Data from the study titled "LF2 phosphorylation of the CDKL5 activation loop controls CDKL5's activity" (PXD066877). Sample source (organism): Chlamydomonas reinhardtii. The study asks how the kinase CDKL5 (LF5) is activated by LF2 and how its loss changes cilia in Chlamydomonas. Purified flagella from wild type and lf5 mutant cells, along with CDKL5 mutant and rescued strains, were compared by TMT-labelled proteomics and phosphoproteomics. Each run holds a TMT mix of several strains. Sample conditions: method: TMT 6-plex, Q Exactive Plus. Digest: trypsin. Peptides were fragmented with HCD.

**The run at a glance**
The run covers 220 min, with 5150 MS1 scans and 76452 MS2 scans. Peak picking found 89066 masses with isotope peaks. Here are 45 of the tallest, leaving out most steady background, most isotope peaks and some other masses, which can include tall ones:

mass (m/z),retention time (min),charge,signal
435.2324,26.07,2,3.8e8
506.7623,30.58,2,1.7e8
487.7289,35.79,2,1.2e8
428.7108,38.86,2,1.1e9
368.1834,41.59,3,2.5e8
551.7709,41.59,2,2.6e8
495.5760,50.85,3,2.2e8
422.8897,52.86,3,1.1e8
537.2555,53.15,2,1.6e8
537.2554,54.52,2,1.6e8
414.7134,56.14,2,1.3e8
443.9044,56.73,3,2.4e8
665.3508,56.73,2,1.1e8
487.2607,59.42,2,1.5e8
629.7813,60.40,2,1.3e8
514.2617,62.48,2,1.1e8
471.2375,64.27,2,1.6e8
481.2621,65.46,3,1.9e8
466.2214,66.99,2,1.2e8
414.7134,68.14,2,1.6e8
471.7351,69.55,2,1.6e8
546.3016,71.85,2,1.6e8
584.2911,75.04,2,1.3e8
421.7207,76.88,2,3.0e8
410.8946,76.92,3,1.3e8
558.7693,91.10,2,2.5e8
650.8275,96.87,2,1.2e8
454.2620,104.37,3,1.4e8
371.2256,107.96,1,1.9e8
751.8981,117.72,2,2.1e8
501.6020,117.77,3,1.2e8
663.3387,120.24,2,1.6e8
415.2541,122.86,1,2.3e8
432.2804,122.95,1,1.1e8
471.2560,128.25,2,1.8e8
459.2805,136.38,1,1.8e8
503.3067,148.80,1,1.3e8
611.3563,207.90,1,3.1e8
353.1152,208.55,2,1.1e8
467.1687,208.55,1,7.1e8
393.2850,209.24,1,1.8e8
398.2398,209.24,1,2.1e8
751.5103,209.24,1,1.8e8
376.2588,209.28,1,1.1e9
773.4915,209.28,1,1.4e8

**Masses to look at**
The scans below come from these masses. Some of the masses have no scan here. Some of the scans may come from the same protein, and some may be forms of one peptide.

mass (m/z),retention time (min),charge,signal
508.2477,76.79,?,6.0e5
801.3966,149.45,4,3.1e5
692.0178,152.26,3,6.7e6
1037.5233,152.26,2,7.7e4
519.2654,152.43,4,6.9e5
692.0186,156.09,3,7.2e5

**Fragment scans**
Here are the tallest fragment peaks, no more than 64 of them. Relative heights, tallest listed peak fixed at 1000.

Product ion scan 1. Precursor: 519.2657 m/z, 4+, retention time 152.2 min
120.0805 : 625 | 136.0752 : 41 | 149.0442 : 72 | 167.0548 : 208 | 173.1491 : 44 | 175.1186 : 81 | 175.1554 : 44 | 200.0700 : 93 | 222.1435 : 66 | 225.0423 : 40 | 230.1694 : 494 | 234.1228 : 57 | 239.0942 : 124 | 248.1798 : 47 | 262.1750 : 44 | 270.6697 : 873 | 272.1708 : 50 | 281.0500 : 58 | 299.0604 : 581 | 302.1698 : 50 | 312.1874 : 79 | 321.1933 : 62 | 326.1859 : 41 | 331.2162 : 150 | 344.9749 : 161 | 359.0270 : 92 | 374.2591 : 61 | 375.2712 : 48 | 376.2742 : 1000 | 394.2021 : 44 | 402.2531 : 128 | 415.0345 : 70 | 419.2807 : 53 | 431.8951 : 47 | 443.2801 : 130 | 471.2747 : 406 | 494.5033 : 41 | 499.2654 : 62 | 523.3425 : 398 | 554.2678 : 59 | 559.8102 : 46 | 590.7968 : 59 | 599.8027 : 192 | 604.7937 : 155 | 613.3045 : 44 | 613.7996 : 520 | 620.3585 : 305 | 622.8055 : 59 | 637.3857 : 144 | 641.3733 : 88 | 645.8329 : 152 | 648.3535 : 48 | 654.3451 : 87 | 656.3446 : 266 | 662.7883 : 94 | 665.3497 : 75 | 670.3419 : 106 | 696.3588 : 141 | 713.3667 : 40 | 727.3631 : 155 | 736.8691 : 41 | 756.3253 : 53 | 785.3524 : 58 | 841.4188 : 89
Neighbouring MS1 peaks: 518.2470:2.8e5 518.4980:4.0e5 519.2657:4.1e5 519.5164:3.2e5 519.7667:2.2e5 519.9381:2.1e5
Best match: [TMT6plex]-TAS[Phospho]PTGDRDGGLNFK[TMT6plex]
Assignment confidence: near certain, 98%
Protein: Cilia-and flagella-associated protein 96 (CHLRE_03g146127v5, A8J2Y0)
Matched peaks: 376.2742 y1 +K[TMT6plex] | 523.3425 y2 +F | 262.1750 y2 2+ | 637.3857 y3 +N | 654.3451 y10 2+ | 331.2162 b1 +[TMT6plex]-T | 402.2531 b2 +A | 662.7883 b11 2+ | 620.3585 y3-NH3 | 559.8102 y8-NH3 2+ | 645.8329 y10-NH3 2+ | 696.3588 y11-NH3 2+ | 471.2747 b3-H3PO4 | 841.4188 b7-H3PO4 | 499.2654 b8-H3PO4 2+ | 613.7996 b11-H3PO4 2+ | 670.3419 b12-H3PO4 2+ | 727.3631 b13-H3PO4 2+ | 374.2591 a2 | 120.0805 immonium F | 230.1694 tag ion

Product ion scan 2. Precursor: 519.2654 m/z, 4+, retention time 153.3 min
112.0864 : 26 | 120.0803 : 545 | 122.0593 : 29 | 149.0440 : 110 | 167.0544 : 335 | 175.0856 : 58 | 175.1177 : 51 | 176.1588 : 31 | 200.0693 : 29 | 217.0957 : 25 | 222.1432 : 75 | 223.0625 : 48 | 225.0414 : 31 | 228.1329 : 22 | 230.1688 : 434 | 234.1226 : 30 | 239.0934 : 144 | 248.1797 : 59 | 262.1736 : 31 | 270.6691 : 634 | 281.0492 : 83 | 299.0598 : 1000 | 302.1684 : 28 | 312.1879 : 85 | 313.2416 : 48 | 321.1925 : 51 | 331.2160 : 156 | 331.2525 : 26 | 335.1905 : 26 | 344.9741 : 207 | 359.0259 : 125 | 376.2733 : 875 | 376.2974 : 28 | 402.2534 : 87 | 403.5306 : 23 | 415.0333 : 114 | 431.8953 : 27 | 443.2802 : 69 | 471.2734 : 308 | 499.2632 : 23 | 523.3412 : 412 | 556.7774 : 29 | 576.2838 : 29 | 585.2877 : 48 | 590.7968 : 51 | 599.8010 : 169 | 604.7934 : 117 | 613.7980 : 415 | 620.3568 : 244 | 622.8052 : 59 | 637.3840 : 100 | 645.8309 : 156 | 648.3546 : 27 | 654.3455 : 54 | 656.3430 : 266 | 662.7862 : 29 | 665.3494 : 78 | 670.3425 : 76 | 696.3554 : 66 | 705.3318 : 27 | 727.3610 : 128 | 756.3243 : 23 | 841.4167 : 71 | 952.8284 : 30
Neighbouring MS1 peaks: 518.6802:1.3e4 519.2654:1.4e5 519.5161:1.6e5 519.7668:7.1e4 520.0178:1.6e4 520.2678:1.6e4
The same precursor as scan 1. Shared peaks include scan 1's b1, b2, b11 2+, y1, y2, y2 2+, y3 and y10 2+.
Best match: [TMT6plex]-TAS[Phospho]PTGDRDGGLNFK[TMT6plex]
Assignment confidence: very likely, 95%
Protein: Cilia-and flagella-associated protein 96 (CHLRE_03g146127v5, A8J2Y0)
Matched peaks: 376.2733 y1 +K[TMT6plex] | 523.3412 y2 +F | 262.1736 y2 2+ | 637.3840 y3 +N | 654.3455 y10 2+ | 331.2160 b1 +[TMT6plex]-T | 402.2534 b2 +A | 662.7862 b11 2+ | 620.3568 y3-NH3 | 645.8309 y10-NH3 2+ | 696.3554 y11-NH3 2+ | 471.2734 b3-H3PO4 | 841.4167 b7-H3PO4 | 499.2632 b8-H3PO4 2+ | 556.7774 b9-H3PO4 2+ | 585.2877 b10-H3PO4 2+ | 613.7980 b11-H3PO4 2+ | 670.3425 b12-H3PO4 2+ | 727.3610 b13-H3PO4 2+ | 228.1329 internal LN | 112.0864 immonium R-NH3 | 120.0803 immonium F | 230.1688 tag ion

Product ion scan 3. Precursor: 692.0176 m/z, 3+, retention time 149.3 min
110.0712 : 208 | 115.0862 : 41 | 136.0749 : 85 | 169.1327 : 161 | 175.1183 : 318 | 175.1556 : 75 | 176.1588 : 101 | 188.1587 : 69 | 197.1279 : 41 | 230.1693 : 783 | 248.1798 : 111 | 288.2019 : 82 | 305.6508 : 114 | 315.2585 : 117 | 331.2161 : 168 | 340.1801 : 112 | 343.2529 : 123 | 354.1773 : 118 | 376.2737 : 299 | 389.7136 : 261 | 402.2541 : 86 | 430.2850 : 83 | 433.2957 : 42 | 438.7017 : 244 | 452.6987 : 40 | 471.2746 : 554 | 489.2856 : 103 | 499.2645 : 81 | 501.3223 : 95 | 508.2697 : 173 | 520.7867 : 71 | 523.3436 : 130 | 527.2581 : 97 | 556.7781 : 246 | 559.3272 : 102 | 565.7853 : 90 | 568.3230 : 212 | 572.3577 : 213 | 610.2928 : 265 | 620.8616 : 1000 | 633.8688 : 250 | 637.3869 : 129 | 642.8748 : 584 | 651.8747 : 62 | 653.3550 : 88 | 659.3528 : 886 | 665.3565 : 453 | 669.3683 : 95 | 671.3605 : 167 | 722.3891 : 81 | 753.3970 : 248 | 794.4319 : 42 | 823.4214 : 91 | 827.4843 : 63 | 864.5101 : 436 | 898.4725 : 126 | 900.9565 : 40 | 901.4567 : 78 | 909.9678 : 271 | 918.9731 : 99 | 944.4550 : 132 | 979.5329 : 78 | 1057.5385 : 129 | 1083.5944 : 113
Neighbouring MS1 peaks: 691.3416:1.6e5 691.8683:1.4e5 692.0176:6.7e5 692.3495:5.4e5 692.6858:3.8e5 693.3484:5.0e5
The same neutral mass as scan 2, in a different charge state, but 4 min earlier. Shared peaks include that scan's b1, b2, y1, y2 and y3.
Best match: [TMT6plex]-TAS[Phospho]PTGDRDGGLNFK[TMT6plex]
Assignment confidence: very likely, 95%
Other possibilities: [TMT6plex]-TASPT[Phospho]GDRDGGLNFK[TMT6plex] (long shot, 5%)
Protein: Cilia-and flagella-associated protein 96 (CHLRE_03g146127v5, A8J2Y0)
Matched peaks (top candidate): 376.2737 y1 +K[TMT6plex] | 523.3436 y2 +F | 637.3869 y3 +N | 864.5101 y6 +GGL | 979.5329 y7 +D | 568.3230 y8 2+ +R | 753.3970 y12 2+ | 331.2161 b1 +[TMT6plex]-T | 402.2541 b2 +A | 823.4214 y14-H3PO4 2+ | 471.2746 b3-H3PO4 | 669.3683 b5-H3PO4 | 499.2645 b8-H3PO4 2+ | 556.7781 b9-H3PO4 2+ | 659.3528 precursor-H3PO4 3+ | 527.2581 internal PTGDR | 230.1693 tag ion

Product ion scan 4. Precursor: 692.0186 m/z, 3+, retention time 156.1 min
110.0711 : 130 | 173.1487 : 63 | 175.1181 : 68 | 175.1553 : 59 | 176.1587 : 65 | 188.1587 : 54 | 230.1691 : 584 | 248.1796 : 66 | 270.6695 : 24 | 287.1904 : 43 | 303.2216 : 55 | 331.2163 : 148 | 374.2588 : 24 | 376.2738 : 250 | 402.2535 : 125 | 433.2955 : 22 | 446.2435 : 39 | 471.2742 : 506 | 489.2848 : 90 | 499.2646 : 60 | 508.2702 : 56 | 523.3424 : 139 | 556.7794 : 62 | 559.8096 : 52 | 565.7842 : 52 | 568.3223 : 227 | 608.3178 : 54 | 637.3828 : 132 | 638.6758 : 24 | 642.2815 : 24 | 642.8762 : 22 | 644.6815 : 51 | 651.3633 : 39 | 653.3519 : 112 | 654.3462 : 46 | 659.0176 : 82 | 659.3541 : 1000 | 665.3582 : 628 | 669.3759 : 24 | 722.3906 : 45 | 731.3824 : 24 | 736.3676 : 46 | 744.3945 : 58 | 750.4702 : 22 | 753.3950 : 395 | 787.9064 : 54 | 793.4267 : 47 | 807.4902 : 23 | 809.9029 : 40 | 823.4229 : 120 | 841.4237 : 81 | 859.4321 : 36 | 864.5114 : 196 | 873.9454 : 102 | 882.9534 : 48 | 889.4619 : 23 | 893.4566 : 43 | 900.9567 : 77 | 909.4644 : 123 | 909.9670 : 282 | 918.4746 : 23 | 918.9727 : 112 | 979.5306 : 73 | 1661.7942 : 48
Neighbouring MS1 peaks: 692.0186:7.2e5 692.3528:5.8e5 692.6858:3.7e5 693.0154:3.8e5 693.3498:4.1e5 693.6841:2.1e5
Same neutral mass as scan 1, at another charge, but 4 min later. Recurring here: scan 1's b1, b2, y1, y2, y3 and y10 2+.
Best match: [TMT6plex]-TAS[Phospho]PTGDRDGGLNFK[TMT6plex]
Assignment confidence: likely, 75%
Other possibilities: [TMT6plex]-TASPT[Phospho]GDRDGGLNFK[TMT6plex] (long shot, 25%)
Protein: Cilia-and flagella-associated protein 96 (CHLRE_03g146127v5, A8J2Y0)
Matched peaks (top candidate): 376.2738 y1 +K[TMT6plex] | 523.3424 y2 +F | 637.3828 y3 +N | 750.4702 y4 +L | 807.4902 y5 +G | 864.5114 y6 +G | 979.5306 y7 +D | 568.3223 y8 2+ +R | 654.3462 y10 2+ +GD | 753.3950 y12 2+ +PT | 331.2163 b1 +[TMT6plex]-T | 402.2535 b2 +A | 559.8096 y8-NH3 2+ | 744.3945 y12-H2O 2+ | 787.9064 y13-H3PO4 2+ | 823.4229 y14-H3PO4 2+ | 471.2742 b3-H3PO4 | 669.3759 b5-H3PO4 | 841.4237 b7-H3PO4 | 499.2646 b8-H3PO4 2+ | 556.7794 b9-H3PO4 2+ | 303.2216 a1 | 374.2588 a2 | 659.3541 precursor-H3PO4 3+ | 642.2815 internal PTGDRD | 230.1691 tag ion

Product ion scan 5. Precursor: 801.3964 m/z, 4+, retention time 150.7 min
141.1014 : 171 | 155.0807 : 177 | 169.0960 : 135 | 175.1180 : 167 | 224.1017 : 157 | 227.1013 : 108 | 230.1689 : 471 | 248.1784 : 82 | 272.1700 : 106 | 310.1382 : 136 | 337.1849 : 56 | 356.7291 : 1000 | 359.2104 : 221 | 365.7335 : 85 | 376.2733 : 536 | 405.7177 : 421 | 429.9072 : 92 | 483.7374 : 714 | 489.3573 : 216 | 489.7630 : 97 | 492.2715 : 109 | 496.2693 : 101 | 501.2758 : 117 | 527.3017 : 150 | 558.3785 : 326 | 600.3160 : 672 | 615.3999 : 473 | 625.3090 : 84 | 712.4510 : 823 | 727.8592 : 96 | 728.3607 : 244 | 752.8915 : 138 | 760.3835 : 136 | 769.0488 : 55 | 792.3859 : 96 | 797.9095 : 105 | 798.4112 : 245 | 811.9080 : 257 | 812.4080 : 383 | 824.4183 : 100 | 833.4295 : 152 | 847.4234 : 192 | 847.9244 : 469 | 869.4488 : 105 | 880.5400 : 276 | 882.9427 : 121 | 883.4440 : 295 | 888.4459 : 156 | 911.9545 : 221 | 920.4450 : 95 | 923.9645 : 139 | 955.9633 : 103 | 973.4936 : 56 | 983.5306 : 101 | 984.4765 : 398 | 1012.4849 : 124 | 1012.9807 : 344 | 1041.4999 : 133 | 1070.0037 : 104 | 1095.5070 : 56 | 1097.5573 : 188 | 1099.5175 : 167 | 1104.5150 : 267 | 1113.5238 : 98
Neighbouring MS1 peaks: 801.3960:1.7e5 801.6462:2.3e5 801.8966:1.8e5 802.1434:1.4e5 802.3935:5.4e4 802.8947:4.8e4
Best match: [TMT6plex]-EHEYLRPGGEGPAAAGSDGGSPAPGS[Phospho]LK[TMT6plex]
Assignment confidence: near certain, 99%
Protein: Cilia-and flagella-associated protein 96 (CHLRE_03g146127v5, A8J2Y0)
Matched peaks: 376.2733 y1 +K[TMT6plex] | 489.3573 y2 +L | 405.7177 y5 2+ +PGS[Phospho] | 489.7630 y7 2+ +PA | 359.2104 b1 +[TMT6plex]-E | 496.2693 b2 +H | 625.3090 b3 +E | 727.8592 b11 2+ | 811.9080 b13 2+ +PA | 847.4234 b14 2+ +A | 882.9427 b15 2+ +A | 1012.4849 b18 2+ +GSD | 558.3785 y3-H3PO4 | 615.3999 y4-H3PO4 | 712.4510 y5-H3PO4 | 356.7291 y5-H3PO4 2+ | 880.5400 y7-H3PO4 | 883.4440 b5-H2O | 1104.5150 b21-NH3 2+ | 141.1014 internal PA-CO | 155.0807 internal PG | 169.0960 internal PA | 230.1689 tag ion | 812.4080 b13 2+ 13C

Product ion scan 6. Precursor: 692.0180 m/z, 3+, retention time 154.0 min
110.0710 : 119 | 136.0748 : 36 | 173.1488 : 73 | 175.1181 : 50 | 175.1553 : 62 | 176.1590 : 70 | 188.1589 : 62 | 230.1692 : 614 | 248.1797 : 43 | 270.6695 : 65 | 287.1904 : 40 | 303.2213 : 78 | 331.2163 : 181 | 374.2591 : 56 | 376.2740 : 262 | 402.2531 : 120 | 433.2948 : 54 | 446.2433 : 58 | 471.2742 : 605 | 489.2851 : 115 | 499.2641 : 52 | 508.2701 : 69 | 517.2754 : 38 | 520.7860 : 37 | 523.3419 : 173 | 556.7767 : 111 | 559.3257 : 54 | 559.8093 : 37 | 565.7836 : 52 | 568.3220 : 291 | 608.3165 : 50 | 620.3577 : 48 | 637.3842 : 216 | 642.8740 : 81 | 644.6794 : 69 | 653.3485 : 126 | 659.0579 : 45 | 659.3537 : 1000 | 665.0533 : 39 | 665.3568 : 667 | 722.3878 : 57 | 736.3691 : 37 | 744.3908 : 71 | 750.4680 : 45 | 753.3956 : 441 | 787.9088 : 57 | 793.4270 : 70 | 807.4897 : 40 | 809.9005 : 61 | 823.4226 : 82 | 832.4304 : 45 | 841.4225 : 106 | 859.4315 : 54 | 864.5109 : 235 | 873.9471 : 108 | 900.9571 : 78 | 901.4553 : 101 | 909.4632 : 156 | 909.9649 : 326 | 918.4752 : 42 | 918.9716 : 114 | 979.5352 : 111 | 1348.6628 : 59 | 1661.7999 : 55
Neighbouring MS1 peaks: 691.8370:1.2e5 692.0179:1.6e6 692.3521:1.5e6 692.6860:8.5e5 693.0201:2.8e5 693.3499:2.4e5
The same neutral mass as scan 2, at another charge. The peaks in common include scan 2's b1, b2, y1, y2 and y3.
Best match: [TMT6plex]-TAS[Phospho]PTGDRDGGLNFK[TMT6plex]
Assignment confidence: likely, 65%
Other possibilities: [TMT6plex]-TASPT[Phospho]GDRDGGLNFK[TMT6plex] (long shot, 30%)
Protein: Cilia-and flagella-associated protein 96 (CHLRE_03g146127v5, A8J2Y0)
Matched peaks (top candidate): 376.2740 y1 +K[TMT6plex] | 523.3419 y2 +F | 637.3842 y3 +N | 750.4680 y4 +L | 807.4897 y5 +G | 864.5109 y6 +G | 979.5352 y7 +D | 568.3220 y8 2+ +R | 753.3956 y12 2+ | 331.2163 b1 +[TMT6plex]-T | 402.2531 b2 +A | 620.3577 y3-NH3 | 559.8093 y8-NH3 2+ | 744.3908 y12-H2O 2+ | 787.9088 y13-H3PO4 2+ | 823.4226 y14-H3PO4 2+ | 471.2742 b3-H3PO4 | 841.4225 b7-H3PO4 | 499.2641 b8-H3PO4 2+ | 556.7767 b9-H3PO4 2+ | 303.2213 a1 | 374.2591 a2 | 659.3537 precursor-H3PO4 3+ | 230.1692 tag ion

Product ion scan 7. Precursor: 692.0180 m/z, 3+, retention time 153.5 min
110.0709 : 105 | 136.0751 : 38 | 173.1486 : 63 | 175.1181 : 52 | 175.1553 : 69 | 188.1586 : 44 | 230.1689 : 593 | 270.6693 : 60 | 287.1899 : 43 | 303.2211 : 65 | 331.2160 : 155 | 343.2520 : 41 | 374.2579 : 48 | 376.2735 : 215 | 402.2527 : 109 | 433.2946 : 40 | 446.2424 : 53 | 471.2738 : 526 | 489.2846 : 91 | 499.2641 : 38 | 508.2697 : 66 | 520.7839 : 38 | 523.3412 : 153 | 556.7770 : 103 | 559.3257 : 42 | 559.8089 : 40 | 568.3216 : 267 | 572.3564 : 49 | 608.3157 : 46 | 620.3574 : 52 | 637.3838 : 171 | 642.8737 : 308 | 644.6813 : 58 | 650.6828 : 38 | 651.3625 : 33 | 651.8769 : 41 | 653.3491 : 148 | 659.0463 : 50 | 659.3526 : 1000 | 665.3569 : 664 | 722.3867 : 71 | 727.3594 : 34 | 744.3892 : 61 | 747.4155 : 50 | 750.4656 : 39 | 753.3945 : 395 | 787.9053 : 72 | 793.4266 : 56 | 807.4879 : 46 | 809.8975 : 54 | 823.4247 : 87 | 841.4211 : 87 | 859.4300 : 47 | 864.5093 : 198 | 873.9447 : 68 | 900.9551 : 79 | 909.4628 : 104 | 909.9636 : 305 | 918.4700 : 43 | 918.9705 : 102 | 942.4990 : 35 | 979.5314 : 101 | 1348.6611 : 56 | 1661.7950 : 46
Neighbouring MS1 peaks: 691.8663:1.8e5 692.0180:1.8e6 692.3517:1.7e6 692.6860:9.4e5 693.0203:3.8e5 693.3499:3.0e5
The same neutral mass as scan 2, at another charge and at about the same time. The peaks in common include that scan's b1, b2, y1, y2 and y3.
Best match: [TMT6plex]-TAS[Phospho]PTGDRDGGLNFK[TMT6plex]
Assignment confidence: likely, 75%
Other possibilities: [TMT6plex]-TASPT[Phospho]GDRDGGLNFK[TMT6plex] (long shot, 25%)
Protein: Cilia-and flagella-associated protein 96 (CHLRE_03g146127v5, A8J2Y0)
Matched peaks (top candidate): 376.2735 y1 +K[TMT6plex] | 523.3412 y2 +F | 637.3838 y3 +N | 750.4656 y4 +L | 807.4879 y5 +G | 864.5093 y6 +G | 979.5314 y7 +D | 568.3216 y8 2+ +R | 753.3945 y12 2+ | 331.2160 b1 +[TMT6plex]-T | 402.2527 b2 +A | 620.3574 y3-NH3 | 559.8089 y8-NH3 2+ | 744.3892 y12-H2O 2+ | 787.9053 y13-H3PO4 2+ | 823.4247 y14-H3PO4 2+ | 471.2738 b3-H3PO4 | 841.4211 b7-H3PO4 | 499.2641 b8-H3PO4 2+ | 556.7770 b9-H3PO4 2+ | 727.3594 b13-H3PO4 2+ | 303.2211 a1 | 374.2579 a2 | 659.3526 precursor-H3PO4 3+ | 230.1689 tag ion

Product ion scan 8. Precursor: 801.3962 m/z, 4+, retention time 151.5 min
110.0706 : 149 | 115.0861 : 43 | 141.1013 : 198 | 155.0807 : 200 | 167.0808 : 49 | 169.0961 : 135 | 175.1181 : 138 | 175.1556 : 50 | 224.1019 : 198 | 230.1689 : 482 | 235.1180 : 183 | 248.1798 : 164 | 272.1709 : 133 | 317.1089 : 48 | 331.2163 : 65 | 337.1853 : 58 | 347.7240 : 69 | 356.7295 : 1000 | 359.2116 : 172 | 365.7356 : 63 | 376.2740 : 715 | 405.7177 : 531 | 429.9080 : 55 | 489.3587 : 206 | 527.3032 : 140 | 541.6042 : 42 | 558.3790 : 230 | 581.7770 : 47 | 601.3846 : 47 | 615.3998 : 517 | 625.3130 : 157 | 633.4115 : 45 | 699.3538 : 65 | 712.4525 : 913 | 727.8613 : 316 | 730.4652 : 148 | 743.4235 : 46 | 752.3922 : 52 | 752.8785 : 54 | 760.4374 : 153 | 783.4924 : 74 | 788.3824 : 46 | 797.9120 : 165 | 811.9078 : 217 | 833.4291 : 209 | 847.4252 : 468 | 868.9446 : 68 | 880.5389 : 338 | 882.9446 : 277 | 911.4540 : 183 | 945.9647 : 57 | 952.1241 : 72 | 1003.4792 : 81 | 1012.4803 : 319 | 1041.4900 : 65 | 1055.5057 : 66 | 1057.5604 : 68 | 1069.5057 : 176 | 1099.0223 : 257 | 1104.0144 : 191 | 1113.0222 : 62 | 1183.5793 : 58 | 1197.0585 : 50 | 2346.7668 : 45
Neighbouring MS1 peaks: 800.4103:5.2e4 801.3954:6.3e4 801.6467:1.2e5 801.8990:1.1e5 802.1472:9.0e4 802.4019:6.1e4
The same precursor as scan 5. Recurring here: scan 5's b11 2+, b13 2+, b14 2+, b15 2+, b18 2+, y1, y2 and y5 2+.
Best match: [TMT6plex]-EHEYLRPGGEGPAAAGSDGGSPAPGS[Phospho]LK[TMT6plex]
Assignment confidence: near certain, 99%
Protein: Cilia-and flagella-associated protein 96 (CHLRE_03g146127v5, A8J2Y0)
Matched peaks: 376.2740 y1 +K[TMT6plex] | 489.3587 y2 +L | 405.7177 y5 2+ +PGS[Phospho] | 359.2116 b1 +[TMT6plex]-E | 625.3130 b3 +HE | 788.3824 b4 +Y | 1057.5604 b6 +LR | 699.3538 b10 2+ | 727.8613 b11 2+ +G | 811.9078 b13 2+ +PA | 541.6042 b13 3+ | 847.4252 b14 2+ +A | 882.9446 b15 2+ +A | 911.4540 b16 2+ +G | 1012.4803 b18 2+ +SD | 1069.5057 b20 2+ +GG | 1113.0222 b21 2+ +S | 1197.0585 b23 2+ +PA | 558.3790 y3-H3PO4 | 615.3998 y4-H3PO4 | 712.4525 y5-H3PO4 | 356.7295 y5-H3PO4 2+ | 783.4924 y6-H3PO4 | 880.5389 y7-H3PO4 | 945.9647 b17-H2O 2+ | 1003.4792 b18-H2O 2+ | 1104.0144 b21-H2O 2+ | 331.2163 a1 | 141.1013 internal PA-CO | 155.0807 internal PG | 169.0961 internal PA | 317.1089 internal GSDG | 110.0706 immonium H | 230.1689 tag ion

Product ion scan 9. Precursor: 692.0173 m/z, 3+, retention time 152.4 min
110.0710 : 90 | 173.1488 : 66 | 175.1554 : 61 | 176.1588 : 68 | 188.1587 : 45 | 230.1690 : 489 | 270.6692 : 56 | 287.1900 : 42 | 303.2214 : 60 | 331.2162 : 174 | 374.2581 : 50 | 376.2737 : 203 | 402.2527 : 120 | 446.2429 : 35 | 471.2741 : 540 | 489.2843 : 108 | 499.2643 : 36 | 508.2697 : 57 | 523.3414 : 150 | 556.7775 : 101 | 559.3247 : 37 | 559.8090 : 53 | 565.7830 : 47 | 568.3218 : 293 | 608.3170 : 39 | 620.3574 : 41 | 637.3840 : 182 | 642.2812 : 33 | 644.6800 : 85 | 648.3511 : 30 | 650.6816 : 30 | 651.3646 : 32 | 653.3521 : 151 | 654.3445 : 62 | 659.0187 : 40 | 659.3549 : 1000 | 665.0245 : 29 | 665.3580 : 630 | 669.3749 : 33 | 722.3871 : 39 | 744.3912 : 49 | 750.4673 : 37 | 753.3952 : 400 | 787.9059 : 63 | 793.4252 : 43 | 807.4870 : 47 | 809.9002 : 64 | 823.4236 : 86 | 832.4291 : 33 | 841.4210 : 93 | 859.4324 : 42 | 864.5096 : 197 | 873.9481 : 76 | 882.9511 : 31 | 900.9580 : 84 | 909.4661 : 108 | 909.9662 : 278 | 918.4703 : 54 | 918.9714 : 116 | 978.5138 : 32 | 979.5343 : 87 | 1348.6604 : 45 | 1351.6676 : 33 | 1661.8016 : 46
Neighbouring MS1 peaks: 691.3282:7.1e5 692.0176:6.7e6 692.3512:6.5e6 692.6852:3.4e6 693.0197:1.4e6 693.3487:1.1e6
The same precursor as scan 3, but 3 min later. Recurring here: scan 3's b2, y1, y2, y3, y6, y7, y8 2+ and y12 2+.
Best match: [TMT6plex]-TAS[Phospho]PTGDRDGGLNFK[TMT6plex]
Assignment confidence: likely, 65%
Other possibilities: [TMT6plex]-TASPT[Phospho]GDRDGGLNFK[TMT6plex] (long shot, 35%)
Protein: Cilia-and flagella-associated protein 96 (CHLRE_03g146127v5, A8J2Y0)
Matched peaks (top candidate): 376.2737 y1 +K[TMT6plex] | 523.3414 y2 +F | 637.3840 y3 +N | 750.4673 y4 +L | 807.4870 y5 +G | 864.5096 y6 +G | 979.5343 y7 +D | 568.3218 y8 2+ +R | 654.3445 y10 2+ +GD | 753.3952 y12 2+ +PT | 331.2162 b1 +[TMT6plex]-T | 402.2527 b2 +A | 620.3574 y3-NH3 | 559.8090 y8-NH3 2+ | 744.3912 y12-H2O 2+ | 787.9059 y13-H3PO4 2+ | 823.4236 y14-H3PO4 2+ | 471.2741 b3-H3PO4 | 669.3749 b5-H3PO4 | 841.4210 b7-H3PO4 | 499.2643 b8-H3PO4 2+ | 556.7775 b9-H3PO4 2+ | 303.2214 a1 | 374.2581 a2 | 659.3549 precursor-H3PO4 3+ | 642.2812 internal PTGDRD | 230.1690 tag ion

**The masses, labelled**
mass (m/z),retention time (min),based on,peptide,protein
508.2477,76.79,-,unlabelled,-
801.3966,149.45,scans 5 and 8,[TMT6plex]-EHEYLRPGGEGPAAAGSDGGSPAPGS[Phospho]LK[TMT6plex],Cilia-and flagella-associated protein 96 (A8J2Y0)
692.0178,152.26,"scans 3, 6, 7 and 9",[TMT6plex]-TAS[Phospho]PTGDRDGGLNFK[TMT6plex] (site uncertain),Cilia-and flagella-associated protein 96 (A8J2Y0)
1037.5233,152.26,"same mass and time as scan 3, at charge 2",[TMT6plex]-TAS[Phospho]PTGDRDGGLNFK[TMT6plex] (site uncertain),Cilia-and flagella-associated protein 96 (A8J2Y0)
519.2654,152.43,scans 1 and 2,[TMT6plex]-TAS[Phospho]PTGDRDGGLNFK[TMT6plex],Cilia-and flagella-associated protein 96 (A8J2Y0)
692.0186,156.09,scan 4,[TMT6plex]-TAS[Phospho]PTGDRDGGLNFK[TMT6plex] (site uncertain),Cilia-and flagella-associated protein 96 (A8J2Y0)

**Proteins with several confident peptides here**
- Scans 1, 2, 3, 4, 5, 6, 7, 8 and 9: 2 peptides of Cilia-and flagella-associated protein 96 (CHLRE_03g146127v5, A8J2Y0). These scans cover residues 10-37 and 41-55 of its 345 residues.